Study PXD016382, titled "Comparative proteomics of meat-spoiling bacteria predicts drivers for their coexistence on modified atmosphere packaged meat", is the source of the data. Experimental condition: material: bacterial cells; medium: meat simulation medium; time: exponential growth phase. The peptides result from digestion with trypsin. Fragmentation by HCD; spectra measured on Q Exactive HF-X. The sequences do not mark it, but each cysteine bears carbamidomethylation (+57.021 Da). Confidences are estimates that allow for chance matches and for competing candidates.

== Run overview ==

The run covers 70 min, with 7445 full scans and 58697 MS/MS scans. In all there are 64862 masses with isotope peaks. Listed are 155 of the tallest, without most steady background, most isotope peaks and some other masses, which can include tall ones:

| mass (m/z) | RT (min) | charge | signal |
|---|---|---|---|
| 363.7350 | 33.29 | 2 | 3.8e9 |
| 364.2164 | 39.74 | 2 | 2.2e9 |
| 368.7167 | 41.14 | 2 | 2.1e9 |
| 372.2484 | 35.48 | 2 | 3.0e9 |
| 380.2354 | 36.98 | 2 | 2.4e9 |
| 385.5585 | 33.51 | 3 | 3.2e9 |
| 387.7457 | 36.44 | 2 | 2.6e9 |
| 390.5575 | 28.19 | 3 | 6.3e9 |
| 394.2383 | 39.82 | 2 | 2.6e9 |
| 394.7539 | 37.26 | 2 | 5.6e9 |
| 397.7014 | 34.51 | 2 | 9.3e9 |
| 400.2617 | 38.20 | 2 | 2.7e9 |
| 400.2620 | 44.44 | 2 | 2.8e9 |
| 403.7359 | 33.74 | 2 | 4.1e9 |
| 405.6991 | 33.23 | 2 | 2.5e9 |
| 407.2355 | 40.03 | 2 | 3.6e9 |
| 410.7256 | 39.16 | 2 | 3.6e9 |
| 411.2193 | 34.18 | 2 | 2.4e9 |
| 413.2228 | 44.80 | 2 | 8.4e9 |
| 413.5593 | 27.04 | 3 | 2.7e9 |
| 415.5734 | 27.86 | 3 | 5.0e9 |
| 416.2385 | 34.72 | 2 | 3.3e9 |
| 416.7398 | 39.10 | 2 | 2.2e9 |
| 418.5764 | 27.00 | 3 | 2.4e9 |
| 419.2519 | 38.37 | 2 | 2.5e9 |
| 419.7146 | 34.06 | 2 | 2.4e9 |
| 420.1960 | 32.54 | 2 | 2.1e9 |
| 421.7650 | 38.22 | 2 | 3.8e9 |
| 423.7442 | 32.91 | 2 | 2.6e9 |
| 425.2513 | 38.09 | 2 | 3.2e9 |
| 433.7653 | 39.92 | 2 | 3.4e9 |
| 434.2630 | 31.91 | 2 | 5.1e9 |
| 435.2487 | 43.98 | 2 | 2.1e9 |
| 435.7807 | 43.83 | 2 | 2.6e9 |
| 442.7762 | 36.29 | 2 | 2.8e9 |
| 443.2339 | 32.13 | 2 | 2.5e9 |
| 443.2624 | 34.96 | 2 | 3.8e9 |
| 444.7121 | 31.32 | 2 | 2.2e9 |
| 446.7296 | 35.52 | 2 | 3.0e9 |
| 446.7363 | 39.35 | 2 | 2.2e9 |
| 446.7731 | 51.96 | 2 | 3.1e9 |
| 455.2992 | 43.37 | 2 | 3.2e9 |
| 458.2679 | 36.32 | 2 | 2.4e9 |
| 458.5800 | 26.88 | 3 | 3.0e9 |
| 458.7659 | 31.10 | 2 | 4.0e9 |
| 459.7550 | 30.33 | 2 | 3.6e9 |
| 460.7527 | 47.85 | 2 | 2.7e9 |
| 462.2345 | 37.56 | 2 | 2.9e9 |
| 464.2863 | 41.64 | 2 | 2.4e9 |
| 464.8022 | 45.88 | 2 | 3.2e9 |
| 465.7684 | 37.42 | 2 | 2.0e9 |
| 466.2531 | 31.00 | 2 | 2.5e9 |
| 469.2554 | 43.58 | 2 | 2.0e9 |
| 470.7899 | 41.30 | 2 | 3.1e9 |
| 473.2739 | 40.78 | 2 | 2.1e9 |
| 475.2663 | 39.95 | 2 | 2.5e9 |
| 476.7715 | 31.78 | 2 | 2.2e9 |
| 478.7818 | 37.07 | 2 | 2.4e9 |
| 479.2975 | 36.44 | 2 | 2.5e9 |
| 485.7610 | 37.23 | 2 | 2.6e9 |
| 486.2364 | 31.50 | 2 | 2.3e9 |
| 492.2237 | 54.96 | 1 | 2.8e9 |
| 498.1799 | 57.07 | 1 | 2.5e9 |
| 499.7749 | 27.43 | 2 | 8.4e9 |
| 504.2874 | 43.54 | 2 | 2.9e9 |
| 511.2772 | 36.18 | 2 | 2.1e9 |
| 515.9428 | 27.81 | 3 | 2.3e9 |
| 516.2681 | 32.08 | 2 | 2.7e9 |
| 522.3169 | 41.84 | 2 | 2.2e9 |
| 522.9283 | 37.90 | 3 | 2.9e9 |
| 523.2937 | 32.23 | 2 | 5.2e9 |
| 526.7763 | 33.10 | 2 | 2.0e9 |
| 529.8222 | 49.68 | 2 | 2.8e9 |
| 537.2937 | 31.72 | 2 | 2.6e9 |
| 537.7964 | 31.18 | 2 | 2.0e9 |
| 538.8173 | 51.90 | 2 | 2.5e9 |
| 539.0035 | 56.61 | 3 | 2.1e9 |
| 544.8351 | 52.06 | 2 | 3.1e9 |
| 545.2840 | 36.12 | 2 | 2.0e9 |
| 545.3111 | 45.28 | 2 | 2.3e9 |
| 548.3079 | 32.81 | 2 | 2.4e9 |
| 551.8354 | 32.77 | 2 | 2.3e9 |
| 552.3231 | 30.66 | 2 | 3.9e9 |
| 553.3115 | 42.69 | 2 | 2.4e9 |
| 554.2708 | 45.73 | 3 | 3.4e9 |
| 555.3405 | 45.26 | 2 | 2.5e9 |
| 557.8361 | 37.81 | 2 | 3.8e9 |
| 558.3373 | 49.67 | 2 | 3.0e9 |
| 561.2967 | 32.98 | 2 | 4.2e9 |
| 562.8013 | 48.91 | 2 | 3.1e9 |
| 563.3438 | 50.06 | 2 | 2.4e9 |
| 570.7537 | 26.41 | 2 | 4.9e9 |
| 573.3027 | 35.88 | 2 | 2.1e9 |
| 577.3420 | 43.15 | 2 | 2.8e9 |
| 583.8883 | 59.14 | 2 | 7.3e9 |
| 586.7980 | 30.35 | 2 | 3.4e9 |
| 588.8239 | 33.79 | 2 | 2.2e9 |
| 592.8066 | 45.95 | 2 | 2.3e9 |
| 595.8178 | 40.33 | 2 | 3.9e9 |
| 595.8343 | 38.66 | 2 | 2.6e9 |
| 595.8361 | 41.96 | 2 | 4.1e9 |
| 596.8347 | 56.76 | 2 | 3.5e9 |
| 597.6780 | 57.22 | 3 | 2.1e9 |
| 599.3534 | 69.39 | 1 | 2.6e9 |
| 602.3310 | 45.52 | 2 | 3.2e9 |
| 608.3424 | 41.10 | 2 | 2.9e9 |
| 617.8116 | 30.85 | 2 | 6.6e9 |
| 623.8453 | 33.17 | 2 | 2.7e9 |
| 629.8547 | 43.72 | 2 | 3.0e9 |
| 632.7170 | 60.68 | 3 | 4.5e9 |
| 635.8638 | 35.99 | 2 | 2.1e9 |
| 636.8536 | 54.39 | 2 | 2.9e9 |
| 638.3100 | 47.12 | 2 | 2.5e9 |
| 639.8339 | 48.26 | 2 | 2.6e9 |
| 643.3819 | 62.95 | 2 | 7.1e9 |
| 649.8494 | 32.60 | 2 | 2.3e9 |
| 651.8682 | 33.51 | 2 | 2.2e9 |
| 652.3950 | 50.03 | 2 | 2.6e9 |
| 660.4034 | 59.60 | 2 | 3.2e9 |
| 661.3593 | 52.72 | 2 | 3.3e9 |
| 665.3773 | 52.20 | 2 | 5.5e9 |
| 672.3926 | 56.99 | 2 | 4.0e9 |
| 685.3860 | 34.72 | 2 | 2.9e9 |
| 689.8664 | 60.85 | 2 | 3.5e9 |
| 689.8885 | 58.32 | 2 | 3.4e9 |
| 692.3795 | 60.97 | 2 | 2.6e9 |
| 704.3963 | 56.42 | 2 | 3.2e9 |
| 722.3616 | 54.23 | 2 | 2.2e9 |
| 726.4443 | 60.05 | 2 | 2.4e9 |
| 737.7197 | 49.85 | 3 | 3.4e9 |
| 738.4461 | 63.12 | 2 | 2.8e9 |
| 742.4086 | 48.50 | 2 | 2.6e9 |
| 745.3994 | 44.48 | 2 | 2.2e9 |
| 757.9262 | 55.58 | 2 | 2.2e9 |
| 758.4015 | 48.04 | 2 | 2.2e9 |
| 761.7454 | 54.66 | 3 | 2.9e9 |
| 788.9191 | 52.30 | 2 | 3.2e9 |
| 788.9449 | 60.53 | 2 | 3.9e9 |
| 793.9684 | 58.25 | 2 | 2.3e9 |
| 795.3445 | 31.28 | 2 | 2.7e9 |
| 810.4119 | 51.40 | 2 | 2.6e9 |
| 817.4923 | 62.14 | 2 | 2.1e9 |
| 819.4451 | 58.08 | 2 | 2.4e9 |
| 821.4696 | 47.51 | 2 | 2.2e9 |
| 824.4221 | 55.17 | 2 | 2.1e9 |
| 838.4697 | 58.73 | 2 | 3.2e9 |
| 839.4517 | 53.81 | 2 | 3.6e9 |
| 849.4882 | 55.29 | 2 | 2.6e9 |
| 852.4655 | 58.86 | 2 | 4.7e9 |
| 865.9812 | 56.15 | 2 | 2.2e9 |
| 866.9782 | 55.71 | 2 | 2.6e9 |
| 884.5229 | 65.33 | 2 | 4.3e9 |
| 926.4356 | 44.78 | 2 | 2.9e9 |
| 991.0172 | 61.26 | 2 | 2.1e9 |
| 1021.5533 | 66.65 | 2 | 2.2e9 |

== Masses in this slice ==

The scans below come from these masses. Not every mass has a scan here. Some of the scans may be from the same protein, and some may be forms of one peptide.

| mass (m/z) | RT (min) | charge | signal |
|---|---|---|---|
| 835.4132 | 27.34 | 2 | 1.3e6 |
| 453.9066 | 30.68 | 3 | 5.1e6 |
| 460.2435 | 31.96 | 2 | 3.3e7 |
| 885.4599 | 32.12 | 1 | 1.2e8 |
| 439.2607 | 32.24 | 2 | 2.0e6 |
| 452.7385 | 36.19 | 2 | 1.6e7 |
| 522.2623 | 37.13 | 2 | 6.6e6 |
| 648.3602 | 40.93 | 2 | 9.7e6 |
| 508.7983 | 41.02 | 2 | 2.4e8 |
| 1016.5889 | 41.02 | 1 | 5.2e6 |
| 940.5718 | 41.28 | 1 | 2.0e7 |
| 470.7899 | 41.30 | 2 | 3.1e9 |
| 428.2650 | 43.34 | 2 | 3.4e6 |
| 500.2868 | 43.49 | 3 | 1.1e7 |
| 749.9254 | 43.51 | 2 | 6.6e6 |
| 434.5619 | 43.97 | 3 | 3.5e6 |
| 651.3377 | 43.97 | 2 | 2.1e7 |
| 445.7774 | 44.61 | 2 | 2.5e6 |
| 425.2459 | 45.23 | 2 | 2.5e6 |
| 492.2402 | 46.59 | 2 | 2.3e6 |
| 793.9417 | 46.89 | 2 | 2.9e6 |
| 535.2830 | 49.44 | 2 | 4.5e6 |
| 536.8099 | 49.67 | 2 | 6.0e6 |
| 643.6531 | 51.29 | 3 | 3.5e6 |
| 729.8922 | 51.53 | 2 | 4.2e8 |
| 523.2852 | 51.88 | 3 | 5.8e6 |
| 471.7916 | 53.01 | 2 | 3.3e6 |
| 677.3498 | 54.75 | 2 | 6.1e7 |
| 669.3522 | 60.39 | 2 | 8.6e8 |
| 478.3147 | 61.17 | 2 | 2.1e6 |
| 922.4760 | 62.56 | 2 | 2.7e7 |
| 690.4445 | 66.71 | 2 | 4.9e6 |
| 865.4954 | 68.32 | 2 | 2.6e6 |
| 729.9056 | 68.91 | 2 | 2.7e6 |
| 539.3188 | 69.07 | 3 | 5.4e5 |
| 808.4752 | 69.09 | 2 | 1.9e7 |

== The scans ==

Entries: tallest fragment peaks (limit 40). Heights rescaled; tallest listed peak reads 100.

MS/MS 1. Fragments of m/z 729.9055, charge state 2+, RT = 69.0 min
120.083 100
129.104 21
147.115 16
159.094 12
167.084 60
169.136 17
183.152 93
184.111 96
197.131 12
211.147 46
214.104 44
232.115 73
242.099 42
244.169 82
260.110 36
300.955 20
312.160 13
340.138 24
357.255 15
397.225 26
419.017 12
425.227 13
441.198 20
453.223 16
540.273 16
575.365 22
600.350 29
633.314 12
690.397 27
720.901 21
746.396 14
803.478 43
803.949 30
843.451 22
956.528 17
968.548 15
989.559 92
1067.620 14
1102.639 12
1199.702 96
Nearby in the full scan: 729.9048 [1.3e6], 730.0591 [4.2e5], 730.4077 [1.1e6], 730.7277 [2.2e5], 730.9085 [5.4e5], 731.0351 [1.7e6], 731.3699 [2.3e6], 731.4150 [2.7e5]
What it could be:
1) QMPIWIDAFLPK: 99%
Ions assigned: imm(F) at 120.08; y1-18 at 129.10; y1 at 147.12; imm(W) at 159.09; internal-PI-28 at 183.15; internal-PI at 211.15; a2 at 232.12; b2-18 at 242.10; y2 at 244.17; b2 at 260.11; b3-17 at 340.14; y3 at 357.26; b4-17 at 453.22; y5 at 575.37; y10^2+ at 600.35; y6 at 690.40; prec-18^2+ at 720.90; y7 at 803.48; y8 at 989.56; y9 at 1102.64; y10 at 1199.70

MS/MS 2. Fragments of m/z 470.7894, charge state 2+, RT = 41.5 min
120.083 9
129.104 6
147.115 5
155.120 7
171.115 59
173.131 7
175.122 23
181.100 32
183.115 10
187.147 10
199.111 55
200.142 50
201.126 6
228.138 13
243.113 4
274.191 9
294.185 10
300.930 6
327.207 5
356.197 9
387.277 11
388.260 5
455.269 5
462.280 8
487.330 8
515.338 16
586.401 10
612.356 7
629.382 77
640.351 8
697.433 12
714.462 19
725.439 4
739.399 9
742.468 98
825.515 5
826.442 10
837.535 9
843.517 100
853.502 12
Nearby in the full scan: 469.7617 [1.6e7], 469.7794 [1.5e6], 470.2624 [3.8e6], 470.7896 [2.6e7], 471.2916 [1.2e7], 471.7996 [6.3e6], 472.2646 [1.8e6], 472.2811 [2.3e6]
What it could be:
1) PTINQLVR: 99%
Ions assigned: a2 at 171.12; y1 at 175.12; b2-18 at 181.10; b2 at 199.11; internal-IN-28 at 200.14; internal-IN at 228.14; internal-NQ at 243.11; y2 at 274.19; b3-18 at 294.19; internal-INQ at 356.20; y3 at 387.28; internal-NQLV at 455.27; prec-17^2+ at 462.28; y4 at 515.34; y5-17 at 612.36; y5 at 629.38; y6-17 at 725.44; y6 at 742.47; y7 at 843.52

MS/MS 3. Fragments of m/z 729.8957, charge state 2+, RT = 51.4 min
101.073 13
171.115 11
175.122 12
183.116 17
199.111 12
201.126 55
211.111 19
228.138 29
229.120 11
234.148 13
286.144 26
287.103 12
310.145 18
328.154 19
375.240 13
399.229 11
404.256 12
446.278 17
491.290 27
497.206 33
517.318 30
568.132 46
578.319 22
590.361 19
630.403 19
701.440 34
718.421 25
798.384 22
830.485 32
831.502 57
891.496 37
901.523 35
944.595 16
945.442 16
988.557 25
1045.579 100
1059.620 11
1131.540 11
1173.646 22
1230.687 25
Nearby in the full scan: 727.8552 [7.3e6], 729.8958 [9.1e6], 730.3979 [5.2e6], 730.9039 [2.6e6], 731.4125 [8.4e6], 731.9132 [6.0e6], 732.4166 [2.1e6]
What it could be:
1) ADVQGSAEALAASLR: 99%
Ions assigned: imm(Q) at 101.07; y1 at 175.12; b3 at 286.14; y3 at 375.24; y4 at 446.28; y5 at 517.32; y12-18^2+ at 578.32; y6 at 630.40; y7 at 701.44; y8 at 830.49; y9 at 901.52; y10 at 988.56; y11 at 1045.58; y12 at 1173.65
Probable second peptide in the scan: EVGNDILQVSGLSK (2+), giving b2 at 229.12; y2 at 234.15; y4 at 404.26; y5 at 491.29; y6 at 590.36; y7 at 718.42; y8 at 831.50; y9 at 944.60; y10 at 1059.62; y12 at 1230.69

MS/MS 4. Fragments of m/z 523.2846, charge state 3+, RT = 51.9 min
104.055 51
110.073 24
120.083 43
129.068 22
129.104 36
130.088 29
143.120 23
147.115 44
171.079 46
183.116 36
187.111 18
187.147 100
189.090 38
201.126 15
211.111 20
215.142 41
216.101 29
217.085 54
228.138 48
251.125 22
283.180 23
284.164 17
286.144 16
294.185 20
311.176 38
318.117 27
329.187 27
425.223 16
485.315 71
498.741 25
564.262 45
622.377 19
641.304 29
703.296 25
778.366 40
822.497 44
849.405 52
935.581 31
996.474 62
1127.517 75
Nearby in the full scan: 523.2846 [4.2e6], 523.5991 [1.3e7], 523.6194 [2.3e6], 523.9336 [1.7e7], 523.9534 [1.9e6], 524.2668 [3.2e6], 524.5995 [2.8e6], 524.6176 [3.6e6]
What it could be:
1) TDMADVLSLHPQIK: 90%
Ions assigned: imm(M) at 104.06; imm(H) at 110.07; y1-18 at 129.10; y1-17 at 130.09; y1 at 147.12; a2 at 189.09; b2 at 217.09; internal-ADV at 286.14; internal-DMA at 318.12; y4 at 485.32; y5 at 622.38; y7 at 822.50; y8 at 935.58
Probable second peptide in the scan: INTIMFAHTDMFK (3+), giving b2 at 228.14; y2 at 294.19; b3 at 329.19; y5 at 641.30; y6 at 778.37; y7 at 849.41; y8 at 996.47; y9 at 1127.52

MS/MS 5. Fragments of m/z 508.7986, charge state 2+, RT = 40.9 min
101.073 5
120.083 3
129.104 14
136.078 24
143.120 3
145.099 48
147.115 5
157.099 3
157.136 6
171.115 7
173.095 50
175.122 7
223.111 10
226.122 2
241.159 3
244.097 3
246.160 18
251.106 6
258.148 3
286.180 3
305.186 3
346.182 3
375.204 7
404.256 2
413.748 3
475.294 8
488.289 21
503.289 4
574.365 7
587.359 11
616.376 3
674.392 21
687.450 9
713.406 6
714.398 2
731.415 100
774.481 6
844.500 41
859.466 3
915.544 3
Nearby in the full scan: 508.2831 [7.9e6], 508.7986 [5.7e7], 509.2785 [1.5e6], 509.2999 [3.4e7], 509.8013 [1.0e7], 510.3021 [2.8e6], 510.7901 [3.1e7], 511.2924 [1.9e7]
What it could be:
1) TAIGSVIEAR: 99%
Ions assigned: internal-IG-28 at 143.12; a2 at 145.10; internal-IG at 171.12; b2 at 173.10; y1 at 175.12; y2 at 246.16; internal-IGS at 258.15; b3 at 286.18; y3 at 375.20; y8-18^2+ at 413.75; y4 at 488.29; y5 at 587.36; y6 at 674.39; y7-18 at 713.41; y7 at 731.42; y8 at 844.50; y9 at 915.54

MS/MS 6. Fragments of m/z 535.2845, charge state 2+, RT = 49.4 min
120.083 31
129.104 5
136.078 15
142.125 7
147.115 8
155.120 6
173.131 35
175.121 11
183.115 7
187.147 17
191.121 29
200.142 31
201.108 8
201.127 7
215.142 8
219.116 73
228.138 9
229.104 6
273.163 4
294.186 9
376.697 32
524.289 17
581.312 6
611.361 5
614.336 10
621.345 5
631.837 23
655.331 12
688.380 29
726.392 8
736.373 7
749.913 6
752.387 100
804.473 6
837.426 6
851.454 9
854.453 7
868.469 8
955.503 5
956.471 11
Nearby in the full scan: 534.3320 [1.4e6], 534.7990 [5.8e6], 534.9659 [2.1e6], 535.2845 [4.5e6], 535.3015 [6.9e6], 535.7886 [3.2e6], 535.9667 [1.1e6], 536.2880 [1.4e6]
What it could be:
1) FAVPMYSVR: 99%
Ions assigned: imm(F) at 120.08; imm(Y) at 136.08; y1 at 175.12; a2 at 191.12; b2-18 at 201.11; b2 at 219.12; internal-PM at 229.10; y6^2+ at 376.70; y4 at 524.29; y5 at 655.33; y6 at 752.39; y7 at 851.45

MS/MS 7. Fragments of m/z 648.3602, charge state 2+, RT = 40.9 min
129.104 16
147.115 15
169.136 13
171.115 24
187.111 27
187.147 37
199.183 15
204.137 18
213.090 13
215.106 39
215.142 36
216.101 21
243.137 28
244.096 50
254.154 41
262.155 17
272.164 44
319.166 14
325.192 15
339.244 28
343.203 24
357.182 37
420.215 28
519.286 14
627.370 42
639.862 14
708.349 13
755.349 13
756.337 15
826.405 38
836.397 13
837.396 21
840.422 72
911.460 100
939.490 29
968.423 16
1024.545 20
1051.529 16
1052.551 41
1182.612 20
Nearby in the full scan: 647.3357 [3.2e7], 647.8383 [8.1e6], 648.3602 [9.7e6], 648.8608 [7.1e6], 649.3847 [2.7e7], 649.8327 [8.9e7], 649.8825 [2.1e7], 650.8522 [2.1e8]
What it could be:
1) IGTIAGTYVTDGK: 90%
Ions assigned: y1-18 at 129.10; y1 at 147.12; b2 at 171.12; y2-17 at 187.11; y2 at 204.14; b3-18 at 254.15; b3 at 272.16; y3 at 319.17; internal-GTIA at 343.20; y4 at 420.22; y5 at 519.29; y8 at 840.42; y9 at 911.46; y10 at 1024.55; y12 at 1182.61

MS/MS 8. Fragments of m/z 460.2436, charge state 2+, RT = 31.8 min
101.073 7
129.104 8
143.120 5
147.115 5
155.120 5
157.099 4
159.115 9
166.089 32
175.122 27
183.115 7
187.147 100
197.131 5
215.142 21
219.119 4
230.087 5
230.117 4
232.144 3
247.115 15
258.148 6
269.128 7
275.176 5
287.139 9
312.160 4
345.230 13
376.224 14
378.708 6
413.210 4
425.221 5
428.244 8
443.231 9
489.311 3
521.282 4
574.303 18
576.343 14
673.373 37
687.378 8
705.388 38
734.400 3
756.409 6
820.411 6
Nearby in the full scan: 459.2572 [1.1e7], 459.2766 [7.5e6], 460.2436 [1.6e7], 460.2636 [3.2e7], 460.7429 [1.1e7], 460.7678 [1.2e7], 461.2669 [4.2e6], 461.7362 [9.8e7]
What it could be:
1) VM[Oxidation]VNDLGR: 99%
Ions assigned: y1 at 175.12; b2-64 at 183.12; a2 at 219.12; y2 at 232.14; b2 at 247.12; y3 at 345.23; prec-64^2+ at 428.24; y4-17 at 443.23; y5 at 574.30; y6 at 673.37; y7-64 at 756.41; y7 at 820.41
Probable second peptide in the scan: TLESITQK (2+), giving y1 at 147.12; b2 at 215.14; y2 at 275.18; y3 at 376.22; y4 at 489.31; y5 at 576.34; y6 at 705.39

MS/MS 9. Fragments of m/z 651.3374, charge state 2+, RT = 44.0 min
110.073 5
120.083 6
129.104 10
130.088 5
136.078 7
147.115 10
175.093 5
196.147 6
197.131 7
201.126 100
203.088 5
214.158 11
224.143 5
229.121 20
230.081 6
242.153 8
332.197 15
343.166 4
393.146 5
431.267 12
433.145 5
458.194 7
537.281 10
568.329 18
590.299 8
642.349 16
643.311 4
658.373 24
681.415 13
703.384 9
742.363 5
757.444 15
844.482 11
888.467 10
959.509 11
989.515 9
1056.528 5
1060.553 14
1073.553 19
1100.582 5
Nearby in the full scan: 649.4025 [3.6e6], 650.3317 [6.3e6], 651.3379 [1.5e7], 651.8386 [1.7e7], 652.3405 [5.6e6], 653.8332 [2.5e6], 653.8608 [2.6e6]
What it could be:
1) DINDYLHVGQK: 99%
Ions assigned: imm(H) at 110.07; y1-18 at 129.10; y1-17 at 130.09; imm(Y) at 136.08; y1 at 147.12; a2 at 201.13; b2 at 229.12; internal-ND at 230.08; y3 at 332.20; b3 at 343.17; internal-NDY at 393.15; y4 at 431.27; b4 at 458.19; y9^2+ at 537.28; y5 at 568.33; y6 at 681.42; y7 at 844.48; y8 at 959.51; y9-17 at 1056.53; y9 at 1073.55

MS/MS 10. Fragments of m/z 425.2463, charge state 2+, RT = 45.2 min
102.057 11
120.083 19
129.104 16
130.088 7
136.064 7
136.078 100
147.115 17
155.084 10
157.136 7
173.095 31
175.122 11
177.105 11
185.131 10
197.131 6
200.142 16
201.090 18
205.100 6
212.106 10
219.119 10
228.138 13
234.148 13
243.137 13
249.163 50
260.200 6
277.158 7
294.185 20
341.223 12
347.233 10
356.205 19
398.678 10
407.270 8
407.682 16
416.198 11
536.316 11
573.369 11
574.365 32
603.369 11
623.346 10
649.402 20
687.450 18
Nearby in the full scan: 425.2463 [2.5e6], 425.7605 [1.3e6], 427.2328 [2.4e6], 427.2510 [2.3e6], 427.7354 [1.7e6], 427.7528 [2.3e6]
What it could be:
1) AEIEIFK: 99%
Ions assigned: imm(E) at 102.06; imm(F) at 120.08; y1-18 at 129.10; y1-17 at 130.09; y1 at 147.12; a2 at 173.10; b2 at 201.09; y2-17 at 277.16; y2 at 294.19; y3 at 407.27; y4 at 536.32; y5 at 649.40

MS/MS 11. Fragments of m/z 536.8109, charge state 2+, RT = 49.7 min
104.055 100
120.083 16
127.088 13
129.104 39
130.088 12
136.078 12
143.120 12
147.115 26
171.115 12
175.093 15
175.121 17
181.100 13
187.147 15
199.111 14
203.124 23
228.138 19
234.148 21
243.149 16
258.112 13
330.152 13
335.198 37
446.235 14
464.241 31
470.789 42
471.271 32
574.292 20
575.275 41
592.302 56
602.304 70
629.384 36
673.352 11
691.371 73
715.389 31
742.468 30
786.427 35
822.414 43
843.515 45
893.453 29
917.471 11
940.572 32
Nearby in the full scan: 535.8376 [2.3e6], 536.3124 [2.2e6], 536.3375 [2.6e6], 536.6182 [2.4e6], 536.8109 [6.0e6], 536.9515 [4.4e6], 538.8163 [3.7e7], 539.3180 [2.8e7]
What it could be:
1) MPTINQLVR at M+1: 99%
Ions assigned: imm(M) at 104.06; y1 at 175.12; b3 at 330.15; y8^2+ at 470.79; y5 at 629.38; y6 at 742.47; y7 at 843.52; y8 at 940.57

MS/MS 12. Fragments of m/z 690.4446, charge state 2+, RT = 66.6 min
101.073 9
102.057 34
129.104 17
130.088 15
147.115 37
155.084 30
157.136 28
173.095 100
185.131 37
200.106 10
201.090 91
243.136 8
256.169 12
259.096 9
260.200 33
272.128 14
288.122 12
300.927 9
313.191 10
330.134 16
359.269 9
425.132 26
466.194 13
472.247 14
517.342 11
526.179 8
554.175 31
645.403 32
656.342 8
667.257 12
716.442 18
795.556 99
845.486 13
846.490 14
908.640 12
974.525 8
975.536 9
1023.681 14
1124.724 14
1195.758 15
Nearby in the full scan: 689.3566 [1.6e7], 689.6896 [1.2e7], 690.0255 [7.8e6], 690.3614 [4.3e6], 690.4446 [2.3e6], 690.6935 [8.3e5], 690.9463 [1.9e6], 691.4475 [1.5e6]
What it could be:
1) ALATDIPALILLR: 90%
Ions assigned: a2 at 157.14; b2 at 185.13; b3 at 256.17; internal-ATD at 288.12; b5 at 472.25; y7 at 795.56; y8 at 908.64; y10 at 1124.72; y11 at 1195.76

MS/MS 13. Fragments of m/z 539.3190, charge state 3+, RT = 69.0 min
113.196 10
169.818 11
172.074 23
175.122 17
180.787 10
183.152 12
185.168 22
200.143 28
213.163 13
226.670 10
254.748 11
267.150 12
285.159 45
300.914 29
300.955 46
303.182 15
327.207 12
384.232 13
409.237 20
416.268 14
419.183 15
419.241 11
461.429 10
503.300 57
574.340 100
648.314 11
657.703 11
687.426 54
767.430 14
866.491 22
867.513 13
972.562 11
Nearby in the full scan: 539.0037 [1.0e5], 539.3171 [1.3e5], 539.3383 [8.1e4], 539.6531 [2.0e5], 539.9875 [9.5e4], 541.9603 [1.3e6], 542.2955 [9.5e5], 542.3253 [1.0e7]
What it could be:
1) NGIVIFDGLLASLQR: 99%
Ions assigned: b2 at 172.07; y1 at 175.12; internal-IV-28 at 185.17; internal-IV at 213.16; b3-18 at 267.15; b3 at 285.16; y2 at 303.18; b4 at 384.23; y3 at 416.27; y4 at 503.30; y5 at 574.34; y6 at 687.43; y9 at 972.56

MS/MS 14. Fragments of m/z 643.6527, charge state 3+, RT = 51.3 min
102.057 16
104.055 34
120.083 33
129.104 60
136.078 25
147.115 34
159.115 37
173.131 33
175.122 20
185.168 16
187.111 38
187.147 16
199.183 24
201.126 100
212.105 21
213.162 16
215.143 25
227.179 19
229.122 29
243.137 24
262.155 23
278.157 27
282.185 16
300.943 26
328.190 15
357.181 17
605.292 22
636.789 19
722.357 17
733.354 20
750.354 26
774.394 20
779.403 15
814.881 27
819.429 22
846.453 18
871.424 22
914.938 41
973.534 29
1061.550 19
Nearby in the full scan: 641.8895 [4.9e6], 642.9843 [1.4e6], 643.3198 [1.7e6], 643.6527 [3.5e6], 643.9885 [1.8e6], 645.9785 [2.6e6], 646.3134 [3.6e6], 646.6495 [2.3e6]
What it could be:
1) VSLENLFEQM[Oxidation]KEGEMK at M+1: 90%
Ions assigned: imm(E) at 102.06; imm(M) at 104.06; imm(F) at 120.08; y1-18 at 129.10; y1 at 147.12; a2 at 159.12; b2 at 187.11; y2 at 278.16; b3-18 at 282.19; internal-LEN at 357.18; y10^2+ at 636.79; y12^2+ at 750.35; y13^2+ at 814.88; y14^2+ at 871.42; y15^2+ at 914.94

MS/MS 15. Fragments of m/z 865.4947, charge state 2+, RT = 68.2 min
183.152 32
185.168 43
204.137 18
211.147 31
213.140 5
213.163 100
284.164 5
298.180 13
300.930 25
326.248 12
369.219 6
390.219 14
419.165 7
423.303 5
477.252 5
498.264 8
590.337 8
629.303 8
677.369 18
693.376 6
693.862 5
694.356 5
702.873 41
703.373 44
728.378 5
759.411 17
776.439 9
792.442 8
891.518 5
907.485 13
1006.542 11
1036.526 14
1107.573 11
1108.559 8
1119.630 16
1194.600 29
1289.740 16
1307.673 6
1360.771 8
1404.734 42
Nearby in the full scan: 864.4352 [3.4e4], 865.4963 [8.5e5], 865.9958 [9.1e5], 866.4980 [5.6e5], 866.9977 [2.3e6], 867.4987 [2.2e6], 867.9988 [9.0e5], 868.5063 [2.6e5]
What it could be:
1) LVLPLSAEMVSSLWGK: 99%
Ions assigned: internal-LP-28 at 183.15; a2 at 185.17; y2 at 204.14; internal-LP at 211.15; b2 at 213.16; internal-PLS at 298.18; b3 at 326.25; internal-PLSA at 369.22; y3 at 390.22; internal-SAEM at 419.17; b4 at 423.30; internal-PLSAE at 498.26; y5 at 590.34; internal-PLSAEM at 629.30; y6 at 677.37; y13-18^2+ at 693.86; y13-17^2+ at 694.36; y13^2+ at 702.87; y13^2+ isotope at 703.37; y14^2+ at 759.41; y7 at 776.44; y8 at 907.49; y9 at 1036.53; y10 at 1107.57; y11 at 1194.60; y12 at 1307.67; y13 at 1404.73

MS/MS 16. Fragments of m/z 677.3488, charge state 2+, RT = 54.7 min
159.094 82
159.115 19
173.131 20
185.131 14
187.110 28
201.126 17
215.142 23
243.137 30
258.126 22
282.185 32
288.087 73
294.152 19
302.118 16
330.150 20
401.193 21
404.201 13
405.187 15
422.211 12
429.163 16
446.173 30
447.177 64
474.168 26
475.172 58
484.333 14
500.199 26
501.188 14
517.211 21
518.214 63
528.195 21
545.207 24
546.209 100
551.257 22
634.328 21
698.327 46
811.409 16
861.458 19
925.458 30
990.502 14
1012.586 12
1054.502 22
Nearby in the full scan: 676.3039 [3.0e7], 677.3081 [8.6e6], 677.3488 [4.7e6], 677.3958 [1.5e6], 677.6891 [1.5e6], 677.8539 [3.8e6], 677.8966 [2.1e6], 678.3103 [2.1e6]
What it could be:
1) VSLENLFEQM[Oxidation]K: 99%
Ions assigned: a2 at 159.12; b2 at 187.11; b3-18 at 282.19; y2 at 294.15; y3-18 at 404.20; y3-17 at 405.19; y3 at 422.21; y4 at 551.26; y5-64 at 634.33; y5 at 698.33; y6 at 811.41; y7-64 at 861.46; y7 at 925.46; y8-64 at 990.50; y8 at 1054.50

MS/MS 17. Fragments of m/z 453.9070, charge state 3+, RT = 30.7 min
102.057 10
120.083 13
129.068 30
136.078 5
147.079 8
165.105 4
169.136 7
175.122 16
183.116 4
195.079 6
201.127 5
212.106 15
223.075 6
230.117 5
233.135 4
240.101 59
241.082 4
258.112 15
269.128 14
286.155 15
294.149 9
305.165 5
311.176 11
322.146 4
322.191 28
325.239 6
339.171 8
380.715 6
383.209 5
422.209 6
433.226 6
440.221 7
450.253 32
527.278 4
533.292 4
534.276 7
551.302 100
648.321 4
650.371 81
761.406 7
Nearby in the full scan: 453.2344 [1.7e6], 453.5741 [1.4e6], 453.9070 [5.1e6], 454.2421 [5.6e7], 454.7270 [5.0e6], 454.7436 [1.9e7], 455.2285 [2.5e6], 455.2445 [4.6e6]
What it could be: unknown

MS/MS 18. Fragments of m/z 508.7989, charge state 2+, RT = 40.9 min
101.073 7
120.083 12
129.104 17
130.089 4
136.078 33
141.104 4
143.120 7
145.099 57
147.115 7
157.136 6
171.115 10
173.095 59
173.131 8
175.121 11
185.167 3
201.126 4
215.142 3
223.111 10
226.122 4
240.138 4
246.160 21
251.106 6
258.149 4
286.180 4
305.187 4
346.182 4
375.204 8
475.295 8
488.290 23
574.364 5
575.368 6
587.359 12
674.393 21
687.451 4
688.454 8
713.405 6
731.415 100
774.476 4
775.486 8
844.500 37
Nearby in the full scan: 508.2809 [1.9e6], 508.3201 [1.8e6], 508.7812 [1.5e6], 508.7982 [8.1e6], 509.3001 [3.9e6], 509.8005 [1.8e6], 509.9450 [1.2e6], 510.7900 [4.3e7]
The same precursor as scan 5 and at about the same time. Shared peaks include scan 5's y1, y2, y3, y4, y5, y6, y7 and y8.
What it could be:
1) TAIGSVIEAR: 99%
Ions assigned: internal-IG-28 at 143.12; a2 at 145.10; internal-IG at 171.12; b2 at 173.10; y1 at 175.12; internal-IGS-18 at 240.14; y2 at 246.16; internal-IGS at 258.15; b3 at 286.18; y3 at 375.20; y4 at 488.29; y5 at 587.36; y6 at 674.39; y7-18 at 713.41; y7 at 731.42; y8 at 844.50

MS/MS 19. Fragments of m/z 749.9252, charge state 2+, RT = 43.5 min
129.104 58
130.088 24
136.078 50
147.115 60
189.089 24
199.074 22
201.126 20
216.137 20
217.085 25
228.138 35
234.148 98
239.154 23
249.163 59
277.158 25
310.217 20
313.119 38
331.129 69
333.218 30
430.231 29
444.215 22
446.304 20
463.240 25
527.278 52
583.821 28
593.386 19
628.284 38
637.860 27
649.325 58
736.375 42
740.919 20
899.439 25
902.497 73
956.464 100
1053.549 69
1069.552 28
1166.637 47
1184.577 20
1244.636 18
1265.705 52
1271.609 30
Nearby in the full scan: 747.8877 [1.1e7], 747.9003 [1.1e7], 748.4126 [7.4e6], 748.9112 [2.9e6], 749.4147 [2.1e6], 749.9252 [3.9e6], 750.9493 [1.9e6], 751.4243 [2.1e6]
What it could be:
1) VRPNGESLAELVSK: 90%
Ions assigned: y1-18 at 129.10; y1-17 at 130.09; y1 at 147.12; y2-18 at 216.14; y2 at 234.15; b2-17 at 239.15; y3 at 333.22; y4 at 446.30; b10^2+ at 527.28; b11^2+ at 583.82; prec-18^2+ at 740.92; b10 at 1053.55; b11 at 1166.64; b12 at 1265.71
Probable second peptide in the scan: GAVSDLGYSSVNAMK (2+), giving b3 at 228.14; y4 at 463.24; y7 at 736.38; y8 at 899.44; y9 at 956.46; y10 at 1069.55; y11 at 1184.58; y12 at 1271.61

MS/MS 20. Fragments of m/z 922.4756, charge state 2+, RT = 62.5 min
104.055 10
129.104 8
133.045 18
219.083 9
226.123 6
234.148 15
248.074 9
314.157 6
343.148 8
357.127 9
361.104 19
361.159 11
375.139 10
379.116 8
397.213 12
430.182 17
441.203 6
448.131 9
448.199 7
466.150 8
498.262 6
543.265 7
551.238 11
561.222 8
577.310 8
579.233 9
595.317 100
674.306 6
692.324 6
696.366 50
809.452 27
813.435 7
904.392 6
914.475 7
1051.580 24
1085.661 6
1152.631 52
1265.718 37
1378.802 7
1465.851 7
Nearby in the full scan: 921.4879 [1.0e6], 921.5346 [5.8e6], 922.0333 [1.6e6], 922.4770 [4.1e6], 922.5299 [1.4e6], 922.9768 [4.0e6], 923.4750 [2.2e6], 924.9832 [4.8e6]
What it could be:
1) MSCSLLTEILTPTYSK: 99%
Ions assigned: imm(M) at 104.06; y1-18 at 129.10; imm(C(cam)) at 133.05; b2 at 219.08; y2 at 234.15; internal-SC at 248.07; internal-CSL-18 at 343.15; b3-18 at 361.10; internal-CSL at 361.16; b3 at 379.12; y3 at 397.21; b4 at 466.15; y4 at 498.26; a5 at 551.24; b5-18 at 561.22; y5-18 at 577.31; b5 at 579.23; y5 at 595.32; b6-18 at 674.31; b6 at 692.32; y6 at 696.37; y7 at 809.45; y14^2+ at 813.44; y9 at 1051.58; y10 at 1152.63; y11 at 1265.72; y12 at 1378.80

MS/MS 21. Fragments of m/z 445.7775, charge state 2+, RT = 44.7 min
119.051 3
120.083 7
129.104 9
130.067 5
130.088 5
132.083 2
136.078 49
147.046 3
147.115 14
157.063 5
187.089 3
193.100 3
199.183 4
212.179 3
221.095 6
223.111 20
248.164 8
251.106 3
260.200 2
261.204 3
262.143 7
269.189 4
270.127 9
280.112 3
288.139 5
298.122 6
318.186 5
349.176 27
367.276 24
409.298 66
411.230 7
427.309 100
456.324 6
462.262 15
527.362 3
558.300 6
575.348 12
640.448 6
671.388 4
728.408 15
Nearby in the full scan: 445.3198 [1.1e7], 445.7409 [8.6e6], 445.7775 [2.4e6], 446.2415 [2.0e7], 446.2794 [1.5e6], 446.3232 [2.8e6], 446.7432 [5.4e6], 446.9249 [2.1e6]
What it could be:
1) SYLAPLVK: 80%
Ions assigned: y1-18 at 129.10; y1-17 at 130.09; imm(Y) at 136.08; y1 at 147.12; a2 at 223.11; b2 at 251.11; y4 at 456.32; y5 at 527.36; y6 at 640.45

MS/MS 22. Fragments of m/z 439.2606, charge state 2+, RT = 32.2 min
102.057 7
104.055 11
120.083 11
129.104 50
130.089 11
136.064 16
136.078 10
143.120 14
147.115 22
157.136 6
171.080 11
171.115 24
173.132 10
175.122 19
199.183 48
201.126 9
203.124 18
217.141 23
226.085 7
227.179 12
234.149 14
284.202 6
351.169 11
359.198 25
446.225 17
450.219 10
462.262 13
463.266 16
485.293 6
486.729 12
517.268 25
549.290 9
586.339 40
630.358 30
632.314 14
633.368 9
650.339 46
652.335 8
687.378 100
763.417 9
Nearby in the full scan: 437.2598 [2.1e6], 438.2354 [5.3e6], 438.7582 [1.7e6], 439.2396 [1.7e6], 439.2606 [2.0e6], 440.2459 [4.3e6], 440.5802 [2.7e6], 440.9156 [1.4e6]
What it could be:
1) LLTVM[Oxidation]QR at M+1: 90%
Ions assigned: imm(M) at 104.06; y1 at 175.12; a2 at 199.18; b2 at 227.18; y3 at 450.22; y4-64 at 485.29; y4 at 549.29; y5-64 at 586.34; y5 at 650.34; y6 at 763.42

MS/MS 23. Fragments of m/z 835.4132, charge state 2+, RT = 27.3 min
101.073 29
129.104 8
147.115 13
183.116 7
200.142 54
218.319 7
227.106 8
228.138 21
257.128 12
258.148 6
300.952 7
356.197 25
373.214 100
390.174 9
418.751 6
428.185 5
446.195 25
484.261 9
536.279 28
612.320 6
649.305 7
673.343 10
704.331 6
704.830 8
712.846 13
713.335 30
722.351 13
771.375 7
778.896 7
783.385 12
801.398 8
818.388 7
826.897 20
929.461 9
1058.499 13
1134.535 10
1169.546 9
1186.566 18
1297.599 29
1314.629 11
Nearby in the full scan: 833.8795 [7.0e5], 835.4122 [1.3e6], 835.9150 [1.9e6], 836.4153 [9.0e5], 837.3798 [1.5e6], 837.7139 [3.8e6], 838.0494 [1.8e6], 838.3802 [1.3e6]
What it could be:
1) NLQQQEQQHYPEK: 99%
Ions assigned: imm(Q) at 101.07; y1-18 at 129.10; y1 at 147.12; a2 at 200.14; internal-PE at 227.11; b2 at 228.14; internal-QQ at 257.13; y2-18 at 258.15; b3 at 356.20; y3 at 373.21; internal-YPE at 390.17; b4 at 484.26; y4 at 536.28; b5 at 612.32; b10^2+ at 649.31; y5 at 673.34; y11-18^2+ at 712.85; y11-17^2+ at 713.34; y6-18 at 783.39; y6 at 801.40; prec-17^2+ at 826.90; y7 at 929.46; y8 at 1058.50; b9 at 1134.54; y9-17 at 1169.55; y9 at 1186.57; b10 at 1297.60; y10 at 1314.63

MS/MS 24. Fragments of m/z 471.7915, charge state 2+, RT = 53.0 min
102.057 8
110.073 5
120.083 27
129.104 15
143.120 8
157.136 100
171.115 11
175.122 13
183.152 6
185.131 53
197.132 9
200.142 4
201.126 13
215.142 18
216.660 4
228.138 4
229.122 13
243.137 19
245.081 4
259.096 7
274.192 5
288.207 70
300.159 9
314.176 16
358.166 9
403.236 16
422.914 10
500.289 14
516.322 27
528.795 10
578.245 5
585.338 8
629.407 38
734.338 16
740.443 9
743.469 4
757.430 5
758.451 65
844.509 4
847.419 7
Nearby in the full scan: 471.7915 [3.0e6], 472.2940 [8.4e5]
What it could be:
1) ALEIIDLR: 95%
Ions assigned: imm(E) at 102.06; a2 at 157.14; y1 at 175.12; b2 at 185.13; internal-ID-28 at 201.13; internal-LE-28 at 215.14; internal-ID at 229.12; internal-LE at 243.14; y2 at 288.21; b3 at 314.18; y3 at 403.24; y4 at 516.32; y5 at 629.41; y6-18 at 740.44; y6 at 758.45

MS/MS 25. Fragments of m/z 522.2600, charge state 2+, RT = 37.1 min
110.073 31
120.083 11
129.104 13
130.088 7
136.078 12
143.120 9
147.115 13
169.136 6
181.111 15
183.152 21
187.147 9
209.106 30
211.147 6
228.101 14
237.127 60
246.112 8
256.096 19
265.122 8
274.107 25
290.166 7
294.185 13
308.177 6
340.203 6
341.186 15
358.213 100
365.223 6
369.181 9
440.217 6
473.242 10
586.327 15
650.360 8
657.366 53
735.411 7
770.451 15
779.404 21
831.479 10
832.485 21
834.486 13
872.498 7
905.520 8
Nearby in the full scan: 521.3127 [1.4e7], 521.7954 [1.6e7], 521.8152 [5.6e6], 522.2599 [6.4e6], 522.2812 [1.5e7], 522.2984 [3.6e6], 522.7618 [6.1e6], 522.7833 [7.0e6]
What it could be:
1) TYEEVQFK: 90%
Ions assigned: imm(F) at 120.08; y1-18 at 129.10; y1-17 at 130.09; imm(Y) at 136.08; y1 at 147.12; a2 at 237.13; b2 at 265.12; y2 at 294.19; y5 at 650.36; y6 at 779.40
Probable second peptide in the scan: HAVAGIEAFK (2+), giving b2 at 209.11; b3 at 308.18; y3 at 365.22; y7 at 735.41; y8 at 834.49; y9 at 905.52

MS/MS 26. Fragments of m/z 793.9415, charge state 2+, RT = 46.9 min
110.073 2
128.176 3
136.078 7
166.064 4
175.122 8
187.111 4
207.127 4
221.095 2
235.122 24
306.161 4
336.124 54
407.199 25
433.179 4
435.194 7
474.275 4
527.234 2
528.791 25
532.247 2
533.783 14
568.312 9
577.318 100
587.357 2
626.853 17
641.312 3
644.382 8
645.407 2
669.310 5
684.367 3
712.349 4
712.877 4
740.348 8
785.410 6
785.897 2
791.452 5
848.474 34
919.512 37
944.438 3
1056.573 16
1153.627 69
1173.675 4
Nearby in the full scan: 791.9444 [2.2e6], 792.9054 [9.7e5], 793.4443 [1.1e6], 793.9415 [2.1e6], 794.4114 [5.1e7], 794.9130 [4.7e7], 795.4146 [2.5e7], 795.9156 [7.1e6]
What it could be:
1) ADVQGSAEALAASLRK: 60%
Ions assigned: y6 at 645.41; b15-17^2+ at 712.35; prec-17^2+ at 785.41; y12 at 1173.68

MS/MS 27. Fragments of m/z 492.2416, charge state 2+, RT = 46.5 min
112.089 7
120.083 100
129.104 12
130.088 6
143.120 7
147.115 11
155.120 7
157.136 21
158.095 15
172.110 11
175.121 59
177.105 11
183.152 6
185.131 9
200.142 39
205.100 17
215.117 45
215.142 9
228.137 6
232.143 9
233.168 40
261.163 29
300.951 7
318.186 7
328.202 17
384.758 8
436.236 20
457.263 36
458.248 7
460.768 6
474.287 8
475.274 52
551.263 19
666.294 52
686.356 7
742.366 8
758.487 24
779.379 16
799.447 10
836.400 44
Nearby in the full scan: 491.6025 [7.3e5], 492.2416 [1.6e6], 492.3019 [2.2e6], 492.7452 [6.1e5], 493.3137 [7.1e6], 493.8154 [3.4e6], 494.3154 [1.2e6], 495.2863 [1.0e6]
What it could be:
1) FGIDDFNR: 99%
Ions assigned: imm(R-17) at 112.09; imm(F) at 120.08; y1-17 at 158.10; y1 at 175.12; a2 at 177.11; b2 at 205.10; b3 at 318.19; y3 at 436.24; y4 at 551.26; y5 at 666.29; y6 at 779.38; y7 at 836.40

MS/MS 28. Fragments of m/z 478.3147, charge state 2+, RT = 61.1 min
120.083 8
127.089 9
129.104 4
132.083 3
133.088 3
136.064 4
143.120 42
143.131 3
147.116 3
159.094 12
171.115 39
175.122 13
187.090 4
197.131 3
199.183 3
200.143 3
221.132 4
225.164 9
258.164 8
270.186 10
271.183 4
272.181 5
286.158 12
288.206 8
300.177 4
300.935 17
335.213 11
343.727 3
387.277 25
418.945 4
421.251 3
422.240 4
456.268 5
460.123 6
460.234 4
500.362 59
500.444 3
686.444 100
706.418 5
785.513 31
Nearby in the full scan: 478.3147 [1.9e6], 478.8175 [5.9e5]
What it could be:
1) GLVWLVLR: 99%
Ions assigned: a2 at 143.12; imm(W) at 159.09; b2 at 171.12; y1 at 175.12; internal-VW-28 at 258.16; b3 at 270.19; y2-17 at 271.18; internal-WL-28 at 272.18; internal-VW at 286.16; y2 at 288.21; internal-WL at 300.18; y5-17^2+ at 335.21; y5^2+ at 343.73; y3 at 387.28; b4 at 456.27; y4 at 500.36; y5 at 686.44; y6 at 785.51

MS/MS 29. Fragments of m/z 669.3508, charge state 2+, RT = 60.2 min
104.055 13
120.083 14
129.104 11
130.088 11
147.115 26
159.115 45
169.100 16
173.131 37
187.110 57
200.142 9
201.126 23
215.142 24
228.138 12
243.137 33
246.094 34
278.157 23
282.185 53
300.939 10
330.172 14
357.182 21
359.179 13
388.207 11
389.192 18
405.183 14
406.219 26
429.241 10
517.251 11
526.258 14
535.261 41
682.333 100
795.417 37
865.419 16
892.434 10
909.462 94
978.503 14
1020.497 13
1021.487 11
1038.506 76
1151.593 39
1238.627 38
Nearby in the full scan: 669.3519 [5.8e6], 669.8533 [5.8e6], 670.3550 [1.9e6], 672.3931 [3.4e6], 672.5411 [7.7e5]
Relative to scan 16, the neutral mass is about 16.00 Da lighter. The peaks in common include scan 16's b2. Shifted by that mass: scan 16's y2 to 278.16, y3 to 406.22, y4 to 535.26, y5 to 682.33, y6 to 795.42.
What it could be:
1) VSLENLFEQMK: 99%
Ions assigned: imm(M) at 104.06; imm(F) at 120.08; y1-18 at 129.10; y1-17 at 130.09; y1 at 147.12; a2 at 159.12; b2-18 at 169.10; internal-SL-28 at 173.13; b2 at 187.11; internal-NL-28 at 200.14; internal-SL at 201.13; internal-LE-28 at 215.14; internal-NL at 228.14; internal-LE at 243.14; y2 at 278.16; b3-18 at 282.19; internal-SLE at 330.17; internal-LEN at 357.18; y3-18 at 388.21; y3-17 at 389.19; internal-FEQ at 405.18; y3 at 406.22; b4 at 429.24; y4-18 at 517.25; b5-17 at 526.26; y4 at 535.26; y5 at 682.33; y6 at 795.42; y7-17 at 892.43; y7 at 909.46; y8-18 at 1020.50; y8-17 at 1021.49; y8 at 1038.51; y9 at 1151.59; y10 at 1238.63

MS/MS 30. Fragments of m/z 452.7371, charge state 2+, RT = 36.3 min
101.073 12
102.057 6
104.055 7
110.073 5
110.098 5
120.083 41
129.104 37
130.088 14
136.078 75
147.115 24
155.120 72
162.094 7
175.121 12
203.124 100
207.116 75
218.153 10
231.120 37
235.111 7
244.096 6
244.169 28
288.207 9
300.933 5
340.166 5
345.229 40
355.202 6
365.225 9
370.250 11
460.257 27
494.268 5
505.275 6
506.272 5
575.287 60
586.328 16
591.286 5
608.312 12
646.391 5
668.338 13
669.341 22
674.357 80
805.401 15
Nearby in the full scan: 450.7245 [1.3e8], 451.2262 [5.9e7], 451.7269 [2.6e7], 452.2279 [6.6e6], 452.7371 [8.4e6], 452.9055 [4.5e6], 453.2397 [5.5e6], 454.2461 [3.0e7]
Relative to scan 8, this peptide measures about 15.01 Da lighter. Shared peaks include scan 8's y1 and y3. Moved by the same mass: scan 8's y7 to 805.40.
What it could be:
1) VMVN[Deamidated]DLGR: 99%
Ions assigned: imm(M) at 104.06; y1 at 175.12; a2 at 203.12; b2 at 231.12; y3 at 345.23; y4 at 460.26; y5 at 575.29; y6 at 674.36; y7 at 805.40

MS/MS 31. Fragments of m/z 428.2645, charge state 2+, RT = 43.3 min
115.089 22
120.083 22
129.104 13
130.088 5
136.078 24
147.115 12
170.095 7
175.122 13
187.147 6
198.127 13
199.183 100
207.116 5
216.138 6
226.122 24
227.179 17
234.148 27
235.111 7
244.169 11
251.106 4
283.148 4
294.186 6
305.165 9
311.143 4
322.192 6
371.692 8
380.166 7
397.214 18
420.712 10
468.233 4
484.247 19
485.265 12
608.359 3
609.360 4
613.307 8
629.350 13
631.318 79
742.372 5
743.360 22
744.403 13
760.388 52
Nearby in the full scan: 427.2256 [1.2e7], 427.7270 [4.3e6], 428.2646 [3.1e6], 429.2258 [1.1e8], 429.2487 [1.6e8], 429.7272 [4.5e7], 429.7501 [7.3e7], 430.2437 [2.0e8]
What it could be:
1) LIAWGAPK: 90%
Ions assigned: y1-17 at 130.09; y1 at 147.12; a2 at 199.18; b2 at 227.18; y2 at 244.17; y6 at 629.35

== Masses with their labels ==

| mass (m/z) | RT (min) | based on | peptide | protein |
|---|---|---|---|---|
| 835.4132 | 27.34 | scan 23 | NLQQQEQQHYPEK | Putative endonuclease Z1 domain-containing protein (A0A1D2LAA9) |
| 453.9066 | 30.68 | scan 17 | unassigned | - |
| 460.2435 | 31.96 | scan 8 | VM[Oxidation]VNDLGR | infB |
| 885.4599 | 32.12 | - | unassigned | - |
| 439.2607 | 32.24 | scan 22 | LLTVM[Oxidation]QR at M+1 | uvrA |
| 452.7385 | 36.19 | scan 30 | VMVN[Deamidated]DLGR | infB |
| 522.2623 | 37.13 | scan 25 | TYEEVQFK | DUF1093 domain-containing protein (A0A1D2JY25) |
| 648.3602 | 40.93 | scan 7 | IGTIAGTYVTDGK | infB |
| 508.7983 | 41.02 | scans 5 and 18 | TAIGSVIEAR | infB |
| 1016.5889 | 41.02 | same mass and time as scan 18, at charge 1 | TAIGSVIEAR | infB |
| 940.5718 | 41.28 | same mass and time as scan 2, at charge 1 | PTINQLVR | rpsL |
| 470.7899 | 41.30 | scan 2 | PTINQLVR | rpsL |
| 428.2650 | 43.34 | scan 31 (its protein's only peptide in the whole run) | LIAWGAPK | Uncharacterized protein (A0A1D2KZH7) (rests on one peptide) |
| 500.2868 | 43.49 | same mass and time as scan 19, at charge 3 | VRPNGESLAELVSK | nanE |
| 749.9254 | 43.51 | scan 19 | VRPNGESLAELVSK | nanE |
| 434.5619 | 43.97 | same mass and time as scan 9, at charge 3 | DINDYLHVGQK | Putative RNA degradation protein putative phosphorylase or nucleotidyl transferase (A0A1D2KG50) |
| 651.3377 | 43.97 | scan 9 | DINDYLHVGQK | Putative RNA degradation protein putative phosphorylase or nucleotidyl transferase (A0A1D2KG50) |
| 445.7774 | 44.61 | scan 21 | SYLAPLVK (uncertain) | Putative endonuclease Z1 domain-containing protein (A0A1D2LAA9), if the peptide is right |
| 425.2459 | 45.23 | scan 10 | AEIEIFK | Putative endonuclease Z1 domain-containing protein (A0A1D2LAA9) |
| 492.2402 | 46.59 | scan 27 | FGIDDFNR | Phage tail protein (A0A1D2L615) |
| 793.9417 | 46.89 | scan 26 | ADVQGSAEALAASLRK (uncertain) | infB, if the peptide is right |
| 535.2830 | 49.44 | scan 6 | FAVPMYSVR | LrgB family protein (A0A1D2LGW7) |
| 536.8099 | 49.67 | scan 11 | MPTINQLVR at M+1 | rpsL |
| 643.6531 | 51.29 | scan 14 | VSLENLFEQM[Oxidation]KEGEMK at M+1 | infB |
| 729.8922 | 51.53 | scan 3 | ADVQGSAEALAASLR | infB |
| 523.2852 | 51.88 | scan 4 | TDMADVLSLHPQIK | Phosphotransferase (A0A1D2KV45) |
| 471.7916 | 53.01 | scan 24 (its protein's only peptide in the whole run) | ALEIIDLR | MmcQ family protein (A0A1D2L601) (rests on one peptide) |
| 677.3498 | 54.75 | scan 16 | VSLENLFEQM[Oxidation]K | infB |
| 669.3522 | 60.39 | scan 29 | VSLENLFEQMK | infB |
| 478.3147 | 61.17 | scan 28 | GLVWLVLR | Putative endonuclease Z1 domain-containing protein (A0A1D2LAA9) |
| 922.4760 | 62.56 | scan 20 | MSCSLLTEILTPTYSK | Phage tail protein (A0A1D2L615) |
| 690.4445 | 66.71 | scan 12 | ALATDIPALILLR | Putative endonuclease Z1 domain-containing protein (A0A1D2LAA9) |
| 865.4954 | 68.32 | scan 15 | LVLPLSAEMVSSLWGK | LrgB family protein (A0A1D2LGW7) |
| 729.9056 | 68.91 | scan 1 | QMPIWIDAFLPK | Putative RNA degradation protein putative phosphorylase or nucleotidyl transferase (A0A1D2KG50) |
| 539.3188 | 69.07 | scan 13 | NGIVIFDGLLASLQR | infB |
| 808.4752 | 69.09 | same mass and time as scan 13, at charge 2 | NGIVIFDGLLASLQR | infB |

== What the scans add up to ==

- Scans 1 and 9: 2 peptides of Putative RNA degradation protein putative phosphorylase or nucleotidyl transferase (BTBSAS_220002, A0A1D2KG50). These scans cover residues 46-56 and 97-108 of its 113 residues.
- Scans 2 and 11: 2 peptides of Small ribosomal subunit protein uS12 (rpsL, A0A1D2LJ93). These scans cover residues 1-9 of its 137 residues.
- Scans 3, 5, 7, 8, 13, 14, 16, 18, 29 and 30: 7 peptides of Translation initiation factor IF-2 (infB, A0A1D2K5S3). These scans cover residues 450-459, 494-501, 558-573, 581-595, 695-707 and 719-733 of its 777 residues. Scan 26 may belong here too.
- Scans 6 and 15: 2 peptides of LrgB family protein (BTBSAS_100120, A0A1D2LGW7). These scans cover residues 72-80 and 110-125 of its 222 residues.
- Scans 10, 12, 23 and 28: 4 peptides of Putative endonuclease Z1 domain-containing protein (CNY62_12600, A0A1D2LAA9). These scans cover residues 272-278, 314-326, 643-650 and 681-693 of its 730 residues. Scan 21 may belong here too.
- Scans 20 and 27: 2 peptides of Phage tail protein (CNY62_12185, A0A1D2L615). These scans cover residues 31-38 and 53-68 of its 166 residues.